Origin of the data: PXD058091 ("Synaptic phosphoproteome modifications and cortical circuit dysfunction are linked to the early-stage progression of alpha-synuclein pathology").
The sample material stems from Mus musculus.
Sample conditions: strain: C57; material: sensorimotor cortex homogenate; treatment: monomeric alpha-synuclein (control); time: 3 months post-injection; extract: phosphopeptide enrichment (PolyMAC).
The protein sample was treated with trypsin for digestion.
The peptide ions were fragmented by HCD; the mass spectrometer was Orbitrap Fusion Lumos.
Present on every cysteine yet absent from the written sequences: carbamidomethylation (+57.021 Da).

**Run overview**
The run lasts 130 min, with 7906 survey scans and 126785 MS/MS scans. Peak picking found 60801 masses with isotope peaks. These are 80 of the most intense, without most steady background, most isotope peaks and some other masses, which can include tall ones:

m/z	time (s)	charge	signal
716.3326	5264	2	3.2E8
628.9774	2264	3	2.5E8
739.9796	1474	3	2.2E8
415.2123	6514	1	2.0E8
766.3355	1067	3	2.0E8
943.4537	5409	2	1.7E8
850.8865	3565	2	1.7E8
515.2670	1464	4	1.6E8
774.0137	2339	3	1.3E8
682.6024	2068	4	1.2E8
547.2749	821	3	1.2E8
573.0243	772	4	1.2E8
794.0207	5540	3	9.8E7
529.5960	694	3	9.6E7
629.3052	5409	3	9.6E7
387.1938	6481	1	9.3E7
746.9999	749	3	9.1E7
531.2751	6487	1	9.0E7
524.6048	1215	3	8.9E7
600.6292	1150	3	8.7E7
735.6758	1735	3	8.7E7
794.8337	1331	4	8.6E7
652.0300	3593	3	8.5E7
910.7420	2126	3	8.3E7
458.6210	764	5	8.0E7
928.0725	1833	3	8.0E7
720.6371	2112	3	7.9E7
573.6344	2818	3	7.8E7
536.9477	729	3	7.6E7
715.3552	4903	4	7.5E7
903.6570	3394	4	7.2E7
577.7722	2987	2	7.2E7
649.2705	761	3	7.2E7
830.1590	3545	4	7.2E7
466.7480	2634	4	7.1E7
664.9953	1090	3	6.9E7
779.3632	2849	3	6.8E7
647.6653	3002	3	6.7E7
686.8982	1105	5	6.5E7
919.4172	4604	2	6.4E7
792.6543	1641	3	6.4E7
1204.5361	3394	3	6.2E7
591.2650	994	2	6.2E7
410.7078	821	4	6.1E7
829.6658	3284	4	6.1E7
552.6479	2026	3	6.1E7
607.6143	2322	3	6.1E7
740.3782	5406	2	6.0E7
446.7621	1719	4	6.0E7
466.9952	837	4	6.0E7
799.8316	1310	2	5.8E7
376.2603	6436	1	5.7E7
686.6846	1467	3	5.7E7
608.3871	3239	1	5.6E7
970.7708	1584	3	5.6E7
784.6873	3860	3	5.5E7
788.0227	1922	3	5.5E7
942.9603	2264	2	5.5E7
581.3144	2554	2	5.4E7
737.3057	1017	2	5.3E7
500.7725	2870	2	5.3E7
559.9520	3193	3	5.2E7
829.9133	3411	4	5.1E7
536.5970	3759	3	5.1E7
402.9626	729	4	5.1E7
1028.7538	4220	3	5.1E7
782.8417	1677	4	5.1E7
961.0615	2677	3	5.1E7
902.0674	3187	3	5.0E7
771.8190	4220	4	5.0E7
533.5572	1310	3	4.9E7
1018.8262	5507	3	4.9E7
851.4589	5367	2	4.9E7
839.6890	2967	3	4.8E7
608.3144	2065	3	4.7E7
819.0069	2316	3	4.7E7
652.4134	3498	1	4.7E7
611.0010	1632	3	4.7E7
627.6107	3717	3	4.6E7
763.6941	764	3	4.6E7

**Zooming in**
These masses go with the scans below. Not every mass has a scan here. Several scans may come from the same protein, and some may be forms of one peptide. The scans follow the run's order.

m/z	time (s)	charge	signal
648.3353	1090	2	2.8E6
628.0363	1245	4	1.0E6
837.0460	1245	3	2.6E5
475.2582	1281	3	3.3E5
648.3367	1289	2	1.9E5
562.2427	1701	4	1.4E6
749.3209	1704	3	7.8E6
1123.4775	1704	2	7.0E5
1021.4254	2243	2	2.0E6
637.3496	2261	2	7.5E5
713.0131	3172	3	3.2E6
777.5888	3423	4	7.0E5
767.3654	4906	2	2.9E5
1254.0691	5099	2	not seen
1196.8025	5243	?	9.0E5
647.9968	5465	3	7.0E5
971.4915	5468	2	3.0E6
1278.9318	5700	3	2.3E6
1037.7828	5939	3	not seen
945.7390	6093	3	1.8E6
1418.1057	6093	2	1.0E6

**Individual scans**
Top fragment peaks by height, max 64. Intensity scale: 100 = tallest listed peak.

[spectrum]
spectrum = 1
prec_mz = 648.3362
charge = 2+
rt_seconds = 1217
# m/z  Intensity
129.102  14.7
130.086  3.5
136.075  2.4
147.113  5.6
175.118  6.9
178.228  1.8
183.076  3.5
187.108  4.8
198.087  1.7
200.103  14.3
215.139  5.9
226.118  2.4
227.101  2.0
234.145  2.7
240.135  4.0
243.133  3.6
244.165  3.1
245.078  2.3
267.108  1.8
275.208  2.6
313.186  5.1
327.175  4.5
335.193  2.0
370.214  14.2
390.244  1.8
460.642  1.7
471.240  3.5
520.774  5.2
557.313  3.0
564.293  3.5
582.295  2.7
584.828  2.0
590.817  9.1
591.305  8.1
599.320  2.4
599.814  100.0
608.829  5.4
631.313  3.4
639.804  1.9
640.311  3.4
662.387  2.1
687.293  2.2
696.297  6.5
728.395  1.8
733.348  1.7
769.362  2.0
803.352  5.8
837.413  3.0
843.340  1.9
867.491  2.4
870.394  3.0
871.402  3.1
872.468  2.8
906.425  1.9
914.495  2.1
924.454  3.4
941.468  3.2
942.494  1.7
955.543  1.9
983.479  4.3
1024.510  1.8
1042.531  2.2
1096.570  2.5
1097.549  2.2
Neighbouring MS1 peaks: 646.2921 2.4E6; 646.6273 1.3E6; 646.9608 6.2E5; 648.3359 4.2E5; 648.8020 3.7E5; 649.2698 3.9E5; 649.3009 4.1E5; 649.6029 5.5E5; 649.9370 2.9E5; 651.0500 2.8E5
Sequence: AQIITEKTS(+79.97)PK - possible, 60%; or AQIITEKT(+79.97)SPK - unlikely, 35%
The fragments leave the site open.
Source protein: Reticulon-4 (Rtn4, Q99P72)
Annotation, assuming the first:
mz,ion
129.102,y1-H2O
200.103,b2
147.113,y1
313.186,b3
983.479,y8
183.076,b2-NH3
130.086,y1-NH3
640.311,y5
871.402,y7 M+1
244.165,y2
870.394,y7
1096.570,y9
867.491,b8-H2O

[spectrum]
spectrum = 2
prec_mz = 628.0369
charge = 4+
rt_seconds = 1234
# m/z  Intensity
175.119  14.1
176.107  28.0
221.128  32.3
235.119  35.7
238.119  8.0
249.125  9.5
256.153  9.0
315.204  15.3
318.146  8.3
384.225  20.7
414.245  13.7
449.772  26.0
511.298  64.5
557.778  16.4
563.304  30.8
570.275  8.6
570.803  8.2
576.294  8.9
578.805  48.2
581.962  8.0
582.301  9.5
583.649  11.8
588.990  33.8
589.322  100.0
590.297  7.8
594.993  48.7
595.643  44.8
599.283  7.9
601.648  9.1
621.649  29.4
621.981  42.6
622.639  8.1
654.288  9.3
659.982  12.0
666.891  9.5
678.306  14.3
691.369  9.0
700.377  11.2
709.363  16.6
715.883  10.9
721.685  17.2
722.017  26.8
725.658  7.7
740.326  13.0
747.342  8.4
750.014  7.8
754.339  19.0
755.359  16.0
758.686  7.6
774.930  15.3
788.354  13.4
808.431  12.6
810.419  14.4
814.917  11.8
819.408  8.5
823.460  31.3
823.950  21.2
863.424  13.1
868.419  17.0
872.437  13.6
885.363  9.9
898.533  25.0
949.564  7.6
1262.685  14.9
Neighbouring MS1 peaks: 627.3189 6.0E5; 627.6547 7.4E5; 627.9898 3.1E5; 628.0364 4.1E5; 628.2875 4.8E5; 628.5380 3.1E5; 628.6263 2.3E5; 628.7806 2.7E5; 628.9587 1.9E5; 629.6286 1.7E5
Sequence: FTSVNHDAKEECGKVES(+79.97)PPAAR - probable, 90%
Source protein: E3 ubiquitin-protein ligase Praja-1 (Pja1, O55176)
Annotation:
mz,ion
511.298,y5
221.128,a2
754.339,y20 3+
709.363,y7-H3PO4
678.306,y6
175.119,y1
414.245,y4
863.424,y16-H3PO4 2+
808.431,y8-H3PO4
249.125,b2
654.288,y17 3+
256.153,y5 2+
318.146,b3-H2O

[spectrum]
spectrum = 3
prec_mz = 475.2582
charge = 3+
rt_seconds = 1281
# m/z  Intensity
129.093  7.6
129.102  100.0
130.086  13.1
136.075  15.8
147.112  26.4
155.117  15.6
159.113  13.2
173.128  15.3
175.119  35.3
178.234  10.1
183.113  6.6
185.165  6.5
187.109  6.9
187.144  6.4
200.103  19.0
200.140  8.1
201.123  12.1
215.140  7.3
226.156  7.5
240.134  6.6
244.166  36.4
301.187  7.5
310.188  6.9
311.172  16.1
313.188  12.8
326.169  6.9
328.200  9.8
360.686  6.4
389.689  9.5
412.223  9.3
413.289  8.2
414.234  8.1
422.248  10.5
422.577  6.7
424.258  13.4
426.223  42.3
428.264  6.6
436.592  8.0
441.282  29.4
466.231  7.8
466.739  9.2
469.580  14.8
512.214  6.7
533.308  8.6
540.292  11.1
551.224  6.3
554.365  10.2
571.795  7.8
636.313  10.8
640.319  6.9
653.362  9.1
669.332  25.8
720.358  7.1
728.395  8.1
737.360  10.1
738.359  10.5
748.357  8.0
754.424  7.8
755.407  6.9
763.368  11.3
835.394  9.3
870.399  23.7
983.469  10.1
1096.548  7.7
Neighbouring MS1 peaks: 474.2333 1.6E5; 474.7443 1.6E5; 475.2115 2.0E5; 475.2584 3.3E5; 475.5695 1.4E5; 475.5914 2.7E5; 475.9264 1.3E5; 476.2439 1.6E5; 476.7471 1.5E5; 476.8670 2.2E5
Sequence: KAQIITEKTS(+79.97)PK - probable, 95%
Source protein: Reticulon-4 (Rtn4, Q99P72)
Annotation:
mz,ion
129.102,y1-H2O
244.166,y2
441.282,b4
147.112,y1
870.399,y7
311.172,b3-NH3
469.580,p-NH3 3+
424.258,b4-NH3
130.086,y1-NH3
313.188,y3-H3PO4
554.365,b5
983.469,y8
328.200,b3
413.289,a4
200.140,b2
414.234,y4-H3PO4
1096.548,y9
226.156,y2-H2O
640.319,y5
310.188,b3-H2O
512.214,y4
183.113,b2-NH3

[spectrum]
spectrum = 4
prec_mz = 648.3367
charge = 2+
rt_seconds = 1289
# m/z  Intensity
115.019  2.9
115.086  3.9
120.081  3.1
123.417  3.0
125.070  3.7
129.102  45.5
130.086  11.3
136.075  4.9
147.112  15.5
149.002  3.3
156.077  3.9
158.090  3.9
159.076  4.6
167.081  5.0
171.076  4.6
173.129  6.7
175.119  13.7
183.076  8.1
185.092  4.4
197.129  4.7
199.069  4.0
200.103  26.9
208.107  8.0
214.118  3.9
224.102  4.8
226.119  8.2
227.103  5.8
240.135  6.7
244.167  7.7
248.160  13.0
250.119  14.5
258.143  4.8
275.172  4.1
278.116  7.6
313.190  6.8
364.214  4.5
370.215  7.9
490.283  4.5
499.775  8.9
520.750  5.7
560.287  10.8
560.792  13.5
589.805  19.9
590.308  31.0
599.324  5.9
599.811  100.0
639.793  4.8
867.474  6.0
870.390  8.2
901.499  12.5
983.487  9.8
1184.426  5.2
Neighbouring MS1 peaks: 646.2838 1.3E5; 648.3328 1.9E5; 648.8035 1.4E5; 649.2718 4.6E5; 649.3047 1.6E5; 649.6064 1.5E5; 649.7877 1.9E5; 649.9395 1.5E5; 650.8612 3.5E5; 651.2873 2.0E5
Sequence: AQIITEKTS(+79.97)PK - unlikely, 35%; or AQIITEKT(+79.97)SPK - unlikely, 35%; or AQIIT(+79.97)EKTSPK - unlikely, 25%
The fragments leave the site open.
Source protein: Reticulon-4 (Rtn4, Q99P72)
Annotation, assuming the first:
mz,ion
129.102,y1-H2O
200.103,b2
147.112,y1
130.086,y1-NH3
983.487,y8
870.390,y7
183.076,b2-NH3
244.167,y2
313.190,b3

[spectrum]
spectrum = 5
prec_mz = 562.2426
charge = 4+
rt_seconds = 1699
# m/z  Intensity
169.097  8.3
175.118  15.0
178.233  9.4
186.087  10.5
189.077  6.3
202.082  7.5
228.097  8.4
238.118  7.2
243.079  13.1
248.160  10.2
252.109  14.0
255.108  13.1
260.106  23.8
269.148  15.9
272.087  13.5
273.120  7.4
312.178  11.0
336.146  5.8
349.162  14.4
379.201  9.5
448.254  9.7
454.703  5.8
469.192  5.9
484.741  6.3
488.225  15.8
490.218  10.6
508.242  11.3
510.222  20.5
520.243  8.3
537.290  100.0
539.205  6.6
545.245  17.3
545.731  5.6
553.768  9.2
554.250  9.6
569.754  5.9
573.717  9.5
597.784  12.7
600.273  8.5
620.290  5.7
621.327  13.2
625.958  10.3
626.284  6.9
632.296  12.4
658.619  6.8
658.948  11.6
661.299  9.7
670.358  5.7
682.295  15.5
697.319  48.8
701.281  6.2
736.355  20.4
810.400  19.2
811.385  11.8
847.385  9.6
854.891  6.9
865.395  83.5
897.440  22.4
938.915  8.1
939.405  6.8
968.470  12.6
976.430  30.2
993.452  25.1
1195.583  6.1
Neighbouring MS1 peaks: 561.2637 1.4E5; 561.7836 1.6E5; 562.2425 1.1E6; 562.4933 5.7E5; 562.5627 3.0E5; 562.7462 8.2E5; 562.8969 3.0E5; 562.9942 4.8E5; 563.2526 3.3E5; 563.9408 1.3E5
Sequence: AGGSPASYHGS(+79.97)PEASLCPQHR - probable, 85%; or AGGS(+79.97)PASYHGSPEASLCPQHR - unlikely, 5%; or AGGSPAS(+79.97)YHGSPEASLCPQHR - unlikely, 5%
The fragments leave the site open.
Source protein: MKIAA1065 protein (Epn2, Q69ZS5)
Annotation, assuming the first:
mz,ion
537.290,y4
697.319,y5
897.440,y7
510.222,b7-H2O
810.400,y6
269.148,y4 2+
175.118,y1
349.162,y5 2+
255.108,b4-H2O
597.784,y10 2+
968.470,y8
632.296,y11-H3PO4 2+
658.948,y17 3+ M+1
312.178,y2
186.087,b3
202.082,int(GGS)
273.120,b4
658.619,y17 3+
484.741,y8 2+
701.281,y12-NH3 2+
Looks chimeric with: MQEDIEMTK/2 at m/z 562.75, with y2 248.160, b2 260.106, y3 379.201, y4 508.242, y5 621.327, y6 736.355, y7 865.395, y8 993.452

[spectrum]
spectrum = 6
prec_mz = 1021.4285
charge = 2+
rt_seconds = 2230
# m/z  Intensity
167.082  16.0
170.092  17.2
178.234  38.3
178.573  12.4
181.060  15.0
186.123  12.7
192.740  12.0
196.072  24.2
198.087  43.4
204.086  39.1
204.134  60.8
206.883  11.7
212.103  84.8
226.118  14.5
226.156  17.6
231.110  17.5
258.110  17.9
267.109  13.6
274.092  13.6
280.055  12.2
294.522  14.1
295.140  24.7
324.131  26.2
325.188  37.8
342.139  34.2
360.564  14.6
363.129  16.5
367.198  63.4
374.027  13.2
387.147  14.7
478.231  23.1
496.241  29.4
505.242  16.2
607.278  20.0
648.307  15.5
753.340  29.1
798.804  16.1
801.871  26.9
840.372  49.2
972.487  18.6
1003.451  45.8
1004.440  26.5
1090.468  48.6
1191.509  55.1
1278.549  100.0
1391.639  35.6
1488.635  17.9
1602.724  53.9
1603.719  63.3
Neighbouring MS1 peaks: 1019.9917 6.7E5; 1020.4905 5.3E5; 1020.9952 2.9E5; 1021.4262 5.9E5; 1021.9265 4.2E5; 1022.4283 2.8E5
Sequence: GS(+79.97)SQPNLSTSYSEQEYGK - possible, 50%; or GSS(+79.97)QPNLSTSYSEQEYGK - possible, 50%
The fragments leave the site open.
Source protein: MKIAA1065 protein (Epn2, Q69ZS5)
Annotation, assuming the first:
mz,ion
1278.549,y11
212.103,int(PN)
367.198,y3
1603.719,y14 M+1
204.134,y2
1191.509,y10
1602.724,y14
840.372,y7
1090.468,y9
325.188,int(PNL)
1391.639,y12
342.139,b4-H3PO4
496.241,y4
753.340,y6
801.871,y14 2+
478.231,y4-H2O
607.278,y5-NH3
258.110,int(EQ)
1488.635,y13-NH3
226.118,int(QP)
186.123,y2-H2O

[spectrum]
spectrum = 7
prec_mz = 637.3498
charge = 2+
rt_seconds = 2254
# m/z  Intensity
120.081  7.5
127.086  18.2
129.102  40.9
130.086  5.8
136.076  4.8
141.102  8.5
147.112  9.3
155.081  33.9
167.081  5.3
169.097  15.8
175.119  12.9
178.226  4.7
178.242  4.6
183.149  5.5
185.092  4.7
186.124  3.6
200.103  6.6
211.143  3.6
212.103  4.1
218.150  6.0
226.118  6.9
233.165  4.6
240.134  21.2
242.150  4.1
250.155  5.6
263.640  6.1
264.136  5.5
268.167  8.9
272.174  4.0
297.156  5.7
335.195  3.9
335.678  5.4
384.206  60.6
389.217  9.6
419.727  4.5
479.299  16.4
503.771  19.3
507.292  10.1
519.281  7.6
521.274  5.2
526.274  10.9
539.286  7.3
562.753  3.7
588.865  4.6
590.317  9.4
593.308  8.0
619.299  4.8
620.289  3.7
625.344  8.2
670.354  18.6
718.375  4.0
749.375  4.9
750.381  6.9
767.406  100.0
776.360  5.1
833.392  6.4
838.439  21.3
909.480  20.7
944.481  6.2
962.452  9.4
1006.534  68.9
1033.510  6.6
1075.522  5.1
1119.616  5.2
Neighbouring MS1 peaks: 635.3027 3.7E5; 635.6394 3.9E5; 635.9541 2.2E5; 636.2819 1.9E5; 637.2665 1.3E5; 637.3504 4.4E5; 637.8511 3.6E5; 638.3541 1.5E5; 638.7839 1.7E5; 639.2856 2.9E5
Sequence: GPLPAAPPTAPER - confident, 99%
Source protein: Reticulon-4 (Rtn4, Q99P72)
Annotation:
mz,ion
767.406,y7
1006.534,y10
384.206,y7 2+
155.081,b2
838.439,y8
240.134,int(PAA)
909.480,y9
503.771,y10 2+
670.354,y6
127.086,a2
479.299,a6
169.097,int(PA)
175.119,y1
507.292,b6
268.167,b3
141.102,int(PA-CO)
750.381,y7-NH3
250.155,b3-H2O
183.149,int(PL-CO)
335.678,y6 2+
1119.616,y11
419.727,y8 2+
211.143,int(PL)

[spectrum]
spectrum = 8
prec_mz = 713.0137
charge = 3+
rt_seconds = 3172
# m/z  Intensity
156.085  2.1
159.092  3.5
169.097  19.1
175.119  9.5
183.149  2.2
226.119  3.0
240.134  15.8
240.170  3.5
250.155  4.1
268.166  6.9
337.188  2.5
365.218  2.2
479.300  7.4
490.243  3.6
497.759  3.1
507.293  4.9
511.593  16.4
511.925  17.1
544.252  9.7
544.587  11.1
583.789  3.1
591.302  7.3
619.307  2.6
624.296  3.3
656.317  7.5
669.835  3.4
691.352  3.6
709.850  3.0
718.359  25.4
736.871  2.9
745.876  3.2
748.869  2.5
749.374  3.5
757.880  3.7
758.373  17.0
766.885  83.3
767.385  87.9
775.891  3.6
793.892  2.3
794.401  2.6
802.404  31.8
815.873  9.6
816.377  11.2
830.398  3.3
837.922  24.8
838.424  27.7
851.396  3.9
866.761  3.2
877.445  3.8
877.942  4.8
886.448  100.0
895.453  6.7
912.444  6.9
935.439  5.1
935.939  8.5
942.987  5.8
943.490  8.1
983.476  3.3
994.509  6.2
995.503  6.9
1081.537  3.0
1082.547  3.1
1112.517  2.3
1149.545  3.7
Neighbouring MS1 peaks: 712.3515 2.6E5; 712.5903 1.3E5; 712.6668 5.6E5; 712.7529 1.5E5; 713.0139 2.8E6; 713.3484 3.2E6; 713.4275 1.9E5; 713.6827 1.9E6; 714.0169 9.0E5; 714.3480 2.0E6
Against scan 7, the neutral mass is about 863.33 Da heavier. Shared peaks include that scan's b3, b6 and y1. Shifted by that mass, divided by the ion's charge: that scan's y7 2+ to 815.873 (y13 2+ here), y8 2+ to 851.396 (y14 2+ here), y10 2+ to 935.439 (y16 2+ here).
Sequence: GPLPAAPPTAPERQPS(+79.97)WER - confident, 99%
Source protein: Reticulon-4 (Rtn4, Q99P72)
Annotation:
mz,ion
886.448,y16-H3PO4 2+
767.385,y13-H3PO4 2+ M+1
766.885,y13-H3PO4 2+
802.404,y14-H3PO4 2+
838.424,y15-H3PO4 2+ M+1
718.359,y12-H3PO4 2+
837.922,y15-H3PO4 2+
169.097,int(PA)
240.134,int(PAA)
816.377,y13 2+ M+1
815.873,y13 2+
175.119,y1
935.939,y16 2+ M+1
943.490,y17-H3PO4 2+ M+1
656.317,y5-H3PO4
479.300,a6
268.166,b3
942.987,y17-H3PO4 2+
935.439,y16 2+
507.293,b6
250.155,b3-H2O
851.396,y14 2+
490.243,y3
240.170,a3
159.092,Imm-W
669.835,y11-H3PO4 2+
983.476,y17-NH3 2+
583.789,y9-H3PO4 2+
226.119,int(QP)
619.307,y10-H3PO4 2+
337.188,int(PAAP)
365.218,b4

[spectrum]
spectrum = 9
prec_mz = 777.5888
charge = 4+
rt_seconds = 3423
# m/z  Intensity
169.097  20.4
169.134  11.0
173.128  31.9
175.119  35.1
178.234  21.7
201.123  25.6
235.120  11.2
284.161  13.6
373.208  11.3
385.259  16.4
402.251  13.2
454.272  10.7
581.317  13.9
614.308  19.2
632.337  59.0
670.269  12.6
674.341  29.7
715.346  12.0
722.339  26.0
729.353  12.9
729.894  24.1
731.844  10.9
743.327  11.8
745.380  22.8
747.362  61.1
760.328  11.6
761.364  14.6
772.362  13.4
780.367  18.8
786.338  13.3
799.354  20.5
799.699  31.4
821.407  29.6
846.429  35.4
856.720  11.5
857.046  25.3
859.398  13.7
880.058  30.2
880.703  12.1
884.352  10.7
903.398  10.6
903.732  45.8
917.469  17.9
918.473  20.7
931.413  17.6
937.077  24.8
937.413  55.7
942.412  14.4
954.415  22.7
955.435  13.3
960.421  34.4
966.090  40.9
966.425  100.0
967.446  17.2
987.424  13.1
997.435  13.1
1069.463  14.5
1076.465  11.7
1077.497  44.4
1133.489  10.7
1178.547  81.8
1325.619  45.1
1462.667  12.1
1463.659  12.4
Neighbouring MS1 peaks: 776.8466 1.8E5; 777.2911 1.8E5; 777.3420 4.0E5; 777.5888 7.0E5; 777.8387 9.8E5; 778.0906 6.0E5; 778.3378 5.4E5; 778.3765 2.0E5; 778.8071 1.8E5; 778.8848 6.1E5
Sequence: ISTAS(+79.97)GDGRHYCYPHFTCAVDTENIR - possible, 60%; or ISTASGDGRHY(+79.97)CYPHFTCAVDTENIR - unlikely, 20%; or IST(+79.97)ASGDGRHYCYPHFTCAVDTENIR - unlikely, 10%; or ISTASGDGRHYCY(+79.97)PHFTCAVDTENIR - unlikely, 5%
The fragments leave the site open.
Source protein: Guanine nucleotide-binding protein G(s) subunit alpha isoforms XLas (Gnas, Q6R0H7)
Annotation, assuming the first:
mz,ion
1178.547,y10
747.362,y6
632.337,y5
1325.619,y11
1077.497,y9
846.429,y7
175.119,y1
173.128,a2
201.123,b2
918.473,y8 M+1
799.354,y19 3+
780.367,y13 2+
917.469,y8
284.161,b3-H2O
402.251,y3
729.353,y6-H2O
1463.659,y12 M+1
1462.667,y12
373.208,b4
731.844,y12 2+

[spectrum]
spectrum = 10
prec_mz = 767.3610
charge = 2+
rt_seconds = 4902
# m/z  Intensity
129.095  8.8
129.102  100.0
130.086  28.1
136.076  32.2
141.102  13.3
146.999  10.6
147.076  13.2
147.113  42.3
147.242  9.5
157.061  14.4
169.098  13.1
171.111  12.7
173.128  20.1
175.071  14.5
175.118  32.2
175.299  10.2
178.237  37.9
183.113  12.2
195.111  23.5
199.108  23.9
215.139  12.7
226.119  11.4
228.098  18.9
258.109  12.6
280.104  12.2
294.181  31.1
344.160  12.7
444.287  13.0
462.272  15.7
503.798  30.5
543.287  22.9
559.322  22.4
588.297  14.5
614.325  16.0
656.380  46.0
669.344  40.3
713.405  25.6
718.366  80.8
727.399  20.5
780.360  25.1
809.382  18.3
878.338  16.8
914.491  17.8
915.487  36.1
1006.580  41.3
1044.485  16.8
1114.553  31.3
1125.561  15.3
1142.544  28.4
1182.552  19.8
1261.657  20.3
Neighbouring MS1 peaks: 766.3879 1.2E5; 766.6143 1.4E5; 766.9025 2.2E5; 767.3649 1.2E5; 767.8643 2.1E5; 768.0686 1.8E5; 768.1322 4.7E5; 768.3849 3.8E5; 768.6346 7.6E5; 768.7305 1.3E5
Sequence: SSADS(+79.97)PPRPPPAFK - confident, 98%
Source protein: Reticulon-4 (Rtn4, Q99P72)
Annotation:
mz,ion
129.102,y1-H2O
718.366,p-H3PO4 2+
656.380,y6
147.113,y1
1006.580,y9
294.181,y2
503.798,y9 2+
1142.544,b12-H3PO4
130.086,y1-NH3
780.360,b8-H3PO4
195.111,int(PP)
559.322,y5
1261.657,y12-H3PO4
228.098,b3-H2O
878.338,b8
462.272,y4
175.071,b2
157.061,b2-H2O
141.102,int(PA-CO)
147.076,a2
169.098,int(PA)

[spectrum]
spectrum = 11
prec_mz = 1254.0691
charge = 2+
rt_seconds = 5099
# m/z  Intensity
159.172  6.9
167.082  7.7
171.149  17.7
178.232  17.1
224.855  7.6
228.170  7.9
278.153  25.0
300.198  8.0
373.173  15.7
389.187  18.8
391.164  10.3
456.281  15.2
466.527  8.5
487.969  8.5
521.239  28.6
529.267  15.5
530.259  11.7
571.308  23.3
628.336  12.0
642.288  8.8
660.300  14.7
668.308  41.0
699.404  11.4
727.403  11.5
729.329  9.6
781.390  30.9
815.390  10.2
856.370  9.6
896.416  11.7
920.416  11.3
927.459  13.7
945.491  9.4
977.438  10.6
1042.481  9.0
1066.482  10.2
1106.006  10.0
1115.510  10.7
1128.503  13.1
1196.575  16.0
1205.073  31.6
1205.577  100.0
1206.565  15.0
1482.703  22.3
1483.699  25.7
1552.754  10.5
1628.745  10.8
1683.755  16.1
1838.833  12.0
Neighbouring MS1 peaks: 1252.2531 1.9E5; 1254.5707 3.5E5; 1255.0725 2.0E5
Sequence: VVKEDGVMS(+79.97)PEKTMDIFNEMK - confident, 99%
Source protein: Reticulon-4 (Rtn4, Q99P72)
Annotation:
mz,ion
668.308,y5
1205.073,p-H3PO4 2+
781.390,y6
521.239,y4
1483.699,y12 M+1
278.153,y2
571.308,b5
1482.703,y12
389.187,y3-H2O
171.149,a2
373.173,int(KED)
456.281,b4
927.459,b9-H3PO4
1128.503,y9
628.336,b6
1838.833,y16-H3PO4
896.416,y7
727.403,b7
699.404,a7
920.416,b16 2+
977.438,y17-H3PO4 2+
391.164,int(FNE)
1106.006,y19-H3PO4 2+
228.170,int(VK)

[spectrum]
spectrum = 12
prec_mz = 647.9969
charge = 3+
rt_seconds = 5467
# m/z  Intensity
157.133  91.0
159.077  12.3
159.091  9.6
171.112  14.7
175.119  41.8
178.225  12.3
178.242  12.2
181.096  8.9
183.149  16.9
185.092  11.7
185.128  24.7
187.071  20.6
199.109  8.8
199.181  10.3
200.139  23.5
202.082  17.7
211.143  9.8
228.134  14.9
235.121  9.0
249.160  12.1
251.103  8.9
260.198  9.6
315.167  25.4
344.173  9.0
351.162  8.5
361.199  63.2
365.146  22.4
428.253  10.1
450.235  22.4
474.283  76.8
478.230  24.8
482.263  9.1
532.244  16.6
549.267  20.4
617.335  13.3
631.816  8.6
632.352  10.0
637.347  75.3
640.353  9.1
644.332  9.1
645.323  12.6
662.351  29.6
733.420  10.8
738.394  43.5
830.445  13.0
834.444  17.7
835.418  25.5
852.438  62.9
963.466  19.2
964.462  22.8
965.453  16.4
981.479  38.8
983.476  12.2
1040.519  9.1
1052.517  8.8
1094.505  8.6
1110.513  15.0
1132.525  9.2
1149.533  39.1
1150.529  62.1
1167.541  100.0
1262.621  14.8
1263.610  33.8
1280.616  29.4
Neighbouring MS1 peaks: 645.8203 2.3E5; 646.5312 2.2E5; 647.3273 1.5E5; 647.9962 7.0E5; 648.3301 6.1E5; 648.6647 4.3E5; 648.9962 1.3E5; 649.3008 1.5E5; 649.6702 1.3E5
Sequence: ALYSNILGEENTYLWR - confident, 99%
Source protein: Solute carrier family 25 member 3 (Slc25a3, Q8VEM8)
Annotation:
mz,ion
1167.541,y9
157.133,a2
474.283,y3
637.347,y4
361.199,y2
852.438,y6
738.394,y5
175.119,y1
1149.533,y9-H2O
981.479,y7
1263.610,y10-NH3
662.351,b6
1280.616,y10
835.418,y6-NH3
315.167,int(SNI)
478.230,int(LYSN)
185.128,b2
200.139,int(NI-CO)
964.462,y7-H2O M+1
365.146,int(YSN)
187.071,int(GE)
549.267,b5
963.466,y7-H2O
202.082,int(SN)
532.244,b5-NH3
1110.513,y8
228.134,int(NI)
1262.621,y10-H2O
171.112,int(LG)
645.323,b6-NH3
159.077,int(GE-CO)
428.253,int(SNIL)
159.091,Imm-W
344.173,y2-NH3
251.103,int(YS)
631.816,y10-H2O 2+

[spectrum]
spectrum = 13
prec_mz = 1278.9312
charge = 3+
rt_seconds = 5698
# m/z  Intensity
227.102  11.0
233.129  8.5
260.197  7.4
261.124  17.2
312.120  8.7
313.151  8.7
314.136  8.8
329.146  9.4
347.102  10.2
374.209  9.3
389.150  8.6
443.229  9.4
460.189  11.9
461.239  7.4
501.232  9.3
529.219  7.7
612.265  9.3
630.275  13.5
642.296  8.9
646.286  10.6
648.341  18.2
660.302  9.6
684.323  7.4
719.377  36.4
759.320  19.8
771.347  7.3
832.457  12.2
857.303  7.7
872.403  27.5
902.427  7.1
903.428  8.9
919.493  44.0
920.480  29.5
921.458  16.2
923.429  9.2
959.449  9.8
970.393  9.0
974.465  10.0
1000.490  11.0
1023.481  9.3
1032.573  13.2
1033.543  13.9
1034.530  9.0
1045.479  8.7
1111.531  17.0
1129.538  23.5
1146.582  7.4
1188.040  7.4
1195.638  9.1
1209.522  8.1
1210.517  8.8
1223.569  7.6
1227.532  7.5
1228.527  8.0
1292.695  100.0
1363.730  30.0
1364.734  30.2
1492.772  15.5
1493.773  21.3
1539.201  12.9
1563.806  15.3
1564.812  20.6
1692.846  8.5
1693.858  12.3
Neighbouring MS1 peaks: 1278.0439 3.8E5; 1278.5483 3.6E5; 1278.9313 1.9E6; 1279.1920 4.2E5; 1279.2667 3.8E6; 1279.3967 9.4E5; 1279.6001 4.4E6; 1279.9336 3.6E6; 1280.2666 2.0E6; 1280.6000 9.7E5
Sequence: TSDS(+79.97)KEEIKEPESFNAAAQEAEAPYISIACDLIK - possible, 45%; or TS(+79.97)DSKEEIKEPESFNAAAQEAEAPYISIACDLIK - unlikely, 30%; or T(+79.97)SDSKEEIKEPESFNAAAQEAEAPYISIACDLIK - unlikely, 20%
The fragments leave the site open.
Source protein: Reticulon-4 (Rtn4, Q99P72)
Annotation, assuming the first:
mz,ion
1292.695,y11
919.493,y8
719.377,y6
1364.734,y12 M+1
1363.730,y12
872.403,b8-H3PO4
1129.538,b10-H3PO4
1493.773,y13 M+1
1564.812,y14 M+1
759.320,b7-H3PO4
648.341,y5
261.124,int(PY)
1492.772,y13
1563.806,y14
630.275,b6-H3PO4
1032.573,y9
1693.858,y15 M+1
832.457,y7
460.189,int(IACD)
227.102,int(EP)
1000.490,b9-H3PO4
646.286,int(PESFNA)
347.102,int(ACD)
329.146,int(AQE)
501.232,b5-H3PO4
374.209,int(PYI)
923.429,b17-H3PO4 2+
1195.638,y10
970.393,b8
314.136,int(PES)
1210.517,b10-H2O M+1
389.150,int(CDL)
233.129,int(PY-CO)
1692.846,y15
1209.522,b10-H2O
1228.527,b10 M+1
857.303,b7
1227.532,b10
260.197,y2
461.239,int(PYIS)

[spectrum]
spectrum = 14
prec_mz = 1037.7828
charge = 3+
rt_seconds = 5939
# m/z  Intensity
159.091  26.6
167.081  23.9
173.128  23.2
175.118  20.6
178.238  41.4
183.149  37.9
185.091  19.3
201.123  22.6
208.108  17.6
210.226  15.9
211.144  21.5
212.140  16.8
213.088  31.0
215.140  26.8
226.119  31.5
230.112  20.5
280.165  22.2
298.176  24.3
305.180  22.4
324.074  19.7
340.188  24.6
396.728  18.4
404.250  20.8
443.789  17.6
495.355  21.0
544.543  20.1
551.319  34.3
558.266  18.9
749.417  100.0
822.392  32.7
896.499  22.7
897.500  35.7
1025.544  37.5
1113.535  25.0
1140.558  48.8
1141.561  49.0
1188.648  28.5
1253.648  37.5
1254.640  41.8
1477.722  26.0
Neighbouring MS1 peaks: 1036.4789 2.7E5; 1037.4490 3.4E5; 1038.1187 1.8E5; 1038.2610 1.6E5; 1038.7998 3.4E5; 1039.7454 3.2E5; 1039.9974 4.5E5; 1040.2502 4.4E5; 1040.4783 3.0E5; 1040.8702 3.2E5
Sequence: M(+15.99)KES(+79.97)ETFSDSS(+79.97)PIEIIDEFPTFVSAK selected as M+1 - unlikely, 20%; or M(+15.99)KESETFS(+79.97)DSS(+79.97)PIEIIDEFPTFVSAK selected as M+1 - unlikely, 15%; or M(+15.99)KESET(+79.97)FSDSS(+79.97)PIEIIDEFPTFVSAK selected as M+1 - unlikely, 15%; or M(+15.99)KESETFSDS(+79.97)S(+79.97)PIEIIDEFPTFVSAK selected as M+1 - unlikely, 10%
The fragments leave the site open.
Source protein: Reticulon-4 (Rtn4, Q99P72), if the peptide is right
Annotation, assuming the first:
mz,ion
749.417,y7
1141.561,y10 M+1
1140.558,y10
1025.544,y9
1253.648,y11
897.500,y8 M+1
551.319,y5
340.188,int(PIE)
896.499,y8
201.123,y2-NH3
305.180,y3
404.250,y4
212.140,b2-CH4SO

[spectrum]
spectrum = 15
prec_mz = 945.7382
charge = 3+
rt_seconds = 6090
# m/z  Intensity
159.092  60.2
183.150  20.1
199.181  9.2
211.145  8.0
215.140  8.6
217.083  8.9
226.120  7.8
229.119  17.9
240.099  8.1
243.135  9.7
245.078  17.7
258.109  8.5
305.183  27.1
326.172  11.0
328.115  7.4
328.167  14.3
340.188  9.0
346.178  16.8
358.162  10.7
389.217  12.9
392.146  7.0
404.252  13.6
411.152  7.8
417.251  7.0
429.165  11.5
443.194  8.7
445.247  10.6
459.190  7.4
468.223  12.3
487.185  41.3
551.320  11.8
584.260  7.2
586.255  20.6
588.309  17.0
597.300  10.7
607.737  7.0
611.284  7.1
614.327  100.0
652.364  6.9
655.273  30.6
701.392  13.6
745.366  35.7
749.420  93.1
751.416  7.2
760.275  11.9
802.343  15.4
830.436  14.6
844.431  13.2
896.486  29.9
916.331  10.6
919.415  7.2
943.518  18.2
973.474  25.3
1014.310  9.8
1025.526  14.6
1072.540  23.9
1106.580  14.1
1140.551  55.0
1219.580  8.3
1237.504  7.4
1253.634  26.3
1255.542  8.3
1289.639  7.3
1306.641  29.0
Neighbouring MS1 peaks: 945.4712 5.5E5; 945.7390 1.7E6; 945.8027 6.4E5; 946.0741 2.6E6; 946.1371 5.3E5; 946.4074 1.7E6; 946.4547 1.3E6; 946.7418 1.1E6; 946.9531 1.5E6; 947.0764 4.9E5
Sequence: ESETFS(+79.97)DSS(+79.97)PIEIIDEFPTFVSAK - unlikely, 30%; or ESETFSDS(+79.97)S(+79.97)PIEIIDEFPTFVSAK - unlikely, 20%; or ESET(+79.97)FSDSS(+79.97)PIEIIDEFPTFVSAK - unlikely, 20%; or ESETFS(+79.97)DS(+79.97)SPIEIIDEFPTFVSAK - unlikely, 5%
The fragments leave the site open.
Source protein: Reticulon-4 (Rtn4, Q99P72), if the peptide is right
Annotation, assuming the first:
mz,ion
749.420,y7
1140.551,y10
896.486,y8
305.183,y3
1253.634,y11
346.178,int(FPT)
1025.526,y9
328.167,int(FPT-H2O)
404.252,y4
551.320,y5
429.165,b4-H2O
358.162,int(IDE)
445.247,int(PTFV)
340.188,int(PIE)
217.083,b2
328.115,b3-H2O
392.146,int(DEF)
652.364,y6

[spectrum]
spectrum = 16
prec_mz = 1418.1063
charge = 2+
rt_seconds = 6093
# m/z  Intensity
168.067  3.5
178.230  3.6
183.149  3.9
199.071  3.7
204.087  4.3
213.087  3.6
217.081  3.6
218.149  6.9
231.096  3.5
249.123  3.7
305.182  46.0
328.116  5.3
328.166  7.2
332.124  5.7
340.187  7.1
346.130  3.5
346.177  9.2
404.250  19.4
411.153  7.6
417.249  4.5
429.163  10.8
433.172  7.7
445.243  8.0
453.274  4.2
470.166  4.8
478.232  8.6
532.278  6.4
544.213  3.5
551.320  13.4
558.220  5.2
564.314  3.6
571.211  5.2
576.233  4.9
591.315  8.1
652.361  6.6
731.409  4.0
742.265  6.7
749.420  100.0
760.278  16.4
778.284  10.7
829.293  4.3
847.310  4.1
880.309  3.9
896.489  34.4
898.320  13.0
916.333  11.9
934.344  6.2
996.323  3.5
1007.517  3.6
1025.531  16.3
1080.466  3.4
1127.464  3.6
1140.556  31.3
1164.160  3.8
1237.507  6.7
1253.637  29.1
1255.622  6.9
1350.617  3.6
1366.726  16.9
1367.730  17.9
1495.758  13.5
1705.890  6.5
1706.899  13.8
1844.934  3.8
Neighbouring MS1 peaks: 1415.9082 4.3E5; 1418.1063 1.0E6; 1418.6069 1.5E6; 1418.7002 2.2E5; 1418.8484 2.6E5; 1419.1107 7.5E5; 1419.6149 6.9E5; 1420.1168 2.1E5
Sequence: ESETFS(+79.97)DSS(+79.97)PIEIIDEFPTFVSAK - unlikely, 30%; or ESETFSDS(+79.97)S(+79.97)PIEIIDEFPTFVSAK - unlikely, 30%; or ESET(+79.97)FSDSS(+79.97)PIEIIDEFPTFVSAK - unlikely, 25%; or ESETFS(+79.97)DS(+79.97)SPIEIIDEFPTFVSAK - unlikely, 5%
The fragments leave the site open.
Source protein: Reticulon-4 (Rtn4, Q99P72)
Annotation, assuming the first:
mz,ion
749.420,y7
305.182,y3
896.489,y8
1140.556,y10
1253.637,y11
404.250,y4
1367.730,y12 M+1
1366.726,y12
1025.531,y9
1495.758,y13
551.320,y5
429.163,b4-H2O
778.284,b7-H3PO4
346.177,int(FPT)
445.243,int(PTFV)
328.166,int(FPT-H2O)
340.187,int(PIE)
218.149,y2
652.361,y6
1705.890,y15
532.278,int(PTFVS)
328.116,b3-H2O
576.233,b5-H2O
453.274,int(PIEI)
731.409,y7-H2O
249.123,int(TF)
199.071,b2-H2O
1007.517,y9-H2O
213.087,int(ET-H2O)
217.081,b2
346.130,b3
231.096,int(ET)

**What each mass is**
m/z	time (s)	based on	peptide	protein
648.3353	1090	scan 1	AQIITEKTS(+79.97)PK (site uncertain)	Rtn4
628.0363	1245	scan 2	FTSVNHDAKEECGKVES(+79.97)PPAAR	Pja1
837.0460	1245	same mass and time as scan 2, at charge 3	FTSVNHDAKEECGKVES(+79.97)PPAAR	Pja1
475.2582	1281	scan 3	KAQIITEKTS(+79.97)PK	Rtn4
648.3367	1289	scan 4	AQIITEKTS(+79.97)PK (site uncertain)	Rtn4
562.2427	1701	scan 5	AGGSPASYHGS(+79.97)PEASLCPQHR (site uncertain)	Epn2
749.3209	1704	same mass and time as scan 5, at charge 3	AGGSPASYHGS(+79.97)PEASLCPQHR (site uncertain)	Epn2
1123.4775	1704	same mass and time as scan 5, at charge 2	AGGSPASYHGS(+79.97)PEASLCPQHR (site uncertain)	Epn2
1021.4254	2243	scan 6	GS(+79.97)SQPNLSTSYSEQEYGK (site uncertain)	Epn2
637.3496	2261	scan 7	GPLPAAPPTAPER	Rtn4
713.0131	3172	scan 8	GPLPAAPPTAPERQPS(+79.97)WER	Rtn4
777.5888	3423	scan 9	ISTAS(+79.97)GDGRHYCYPHFTCAVDTENIR (site uncertain)	Gnas
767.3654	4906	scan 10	SSADS(+79.97)PPRPPPAFK	Rtn4
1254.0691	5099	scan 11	VVKEDGVMS(+79.97)PEKTMDIFNEMK	Rtn4
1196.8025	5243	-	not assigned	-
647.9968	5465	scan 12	ALYSNILGEENTYLWR	Slc25a3
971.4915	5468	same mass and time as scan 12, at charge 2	ALYSNILGEENTYLWR	Slc25a3
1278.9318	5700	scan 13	TSDS(+79.97)KEEIKEPESFNAAAQEAEAPYISIACDLIK (site uncertain)	Rtn4
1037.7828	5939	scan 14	M(+15.99)KES(+79.97)ETFSDSS(+79.97)PIEIIDEFPTFVSAK selected as M+1 (only a guess)	Rtn4, if the peptide is right
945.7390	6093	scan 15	ESETFS(+79.97)DSS(+79.97)PIEIIDEFPTFVSAK (only a guess)	Rtn4, if the peptide is right
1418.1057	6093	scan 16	ESETFS(+79.97)DSS(+79.97)PIEIIDEFPTFVSAK (site uncertain)	Rtn4

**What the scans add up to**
- Scans 1, 3, 4, 7, 8, 10, 11, 13 and 16: 8 peptides of Reticulon-4 (Rtn4, Q99P72). These scans cover residues 12-25, 90-108, 336-356, 480-491, 648-681 and 831-854 of its 1162 residues. Scans 14 and 15 may belong here too.
- Scans 5 and 6: 2 peptides of MKIAA1065 protein (Epn2, Q69ZS5). These scans cover residues 189-227 of its 658 residues.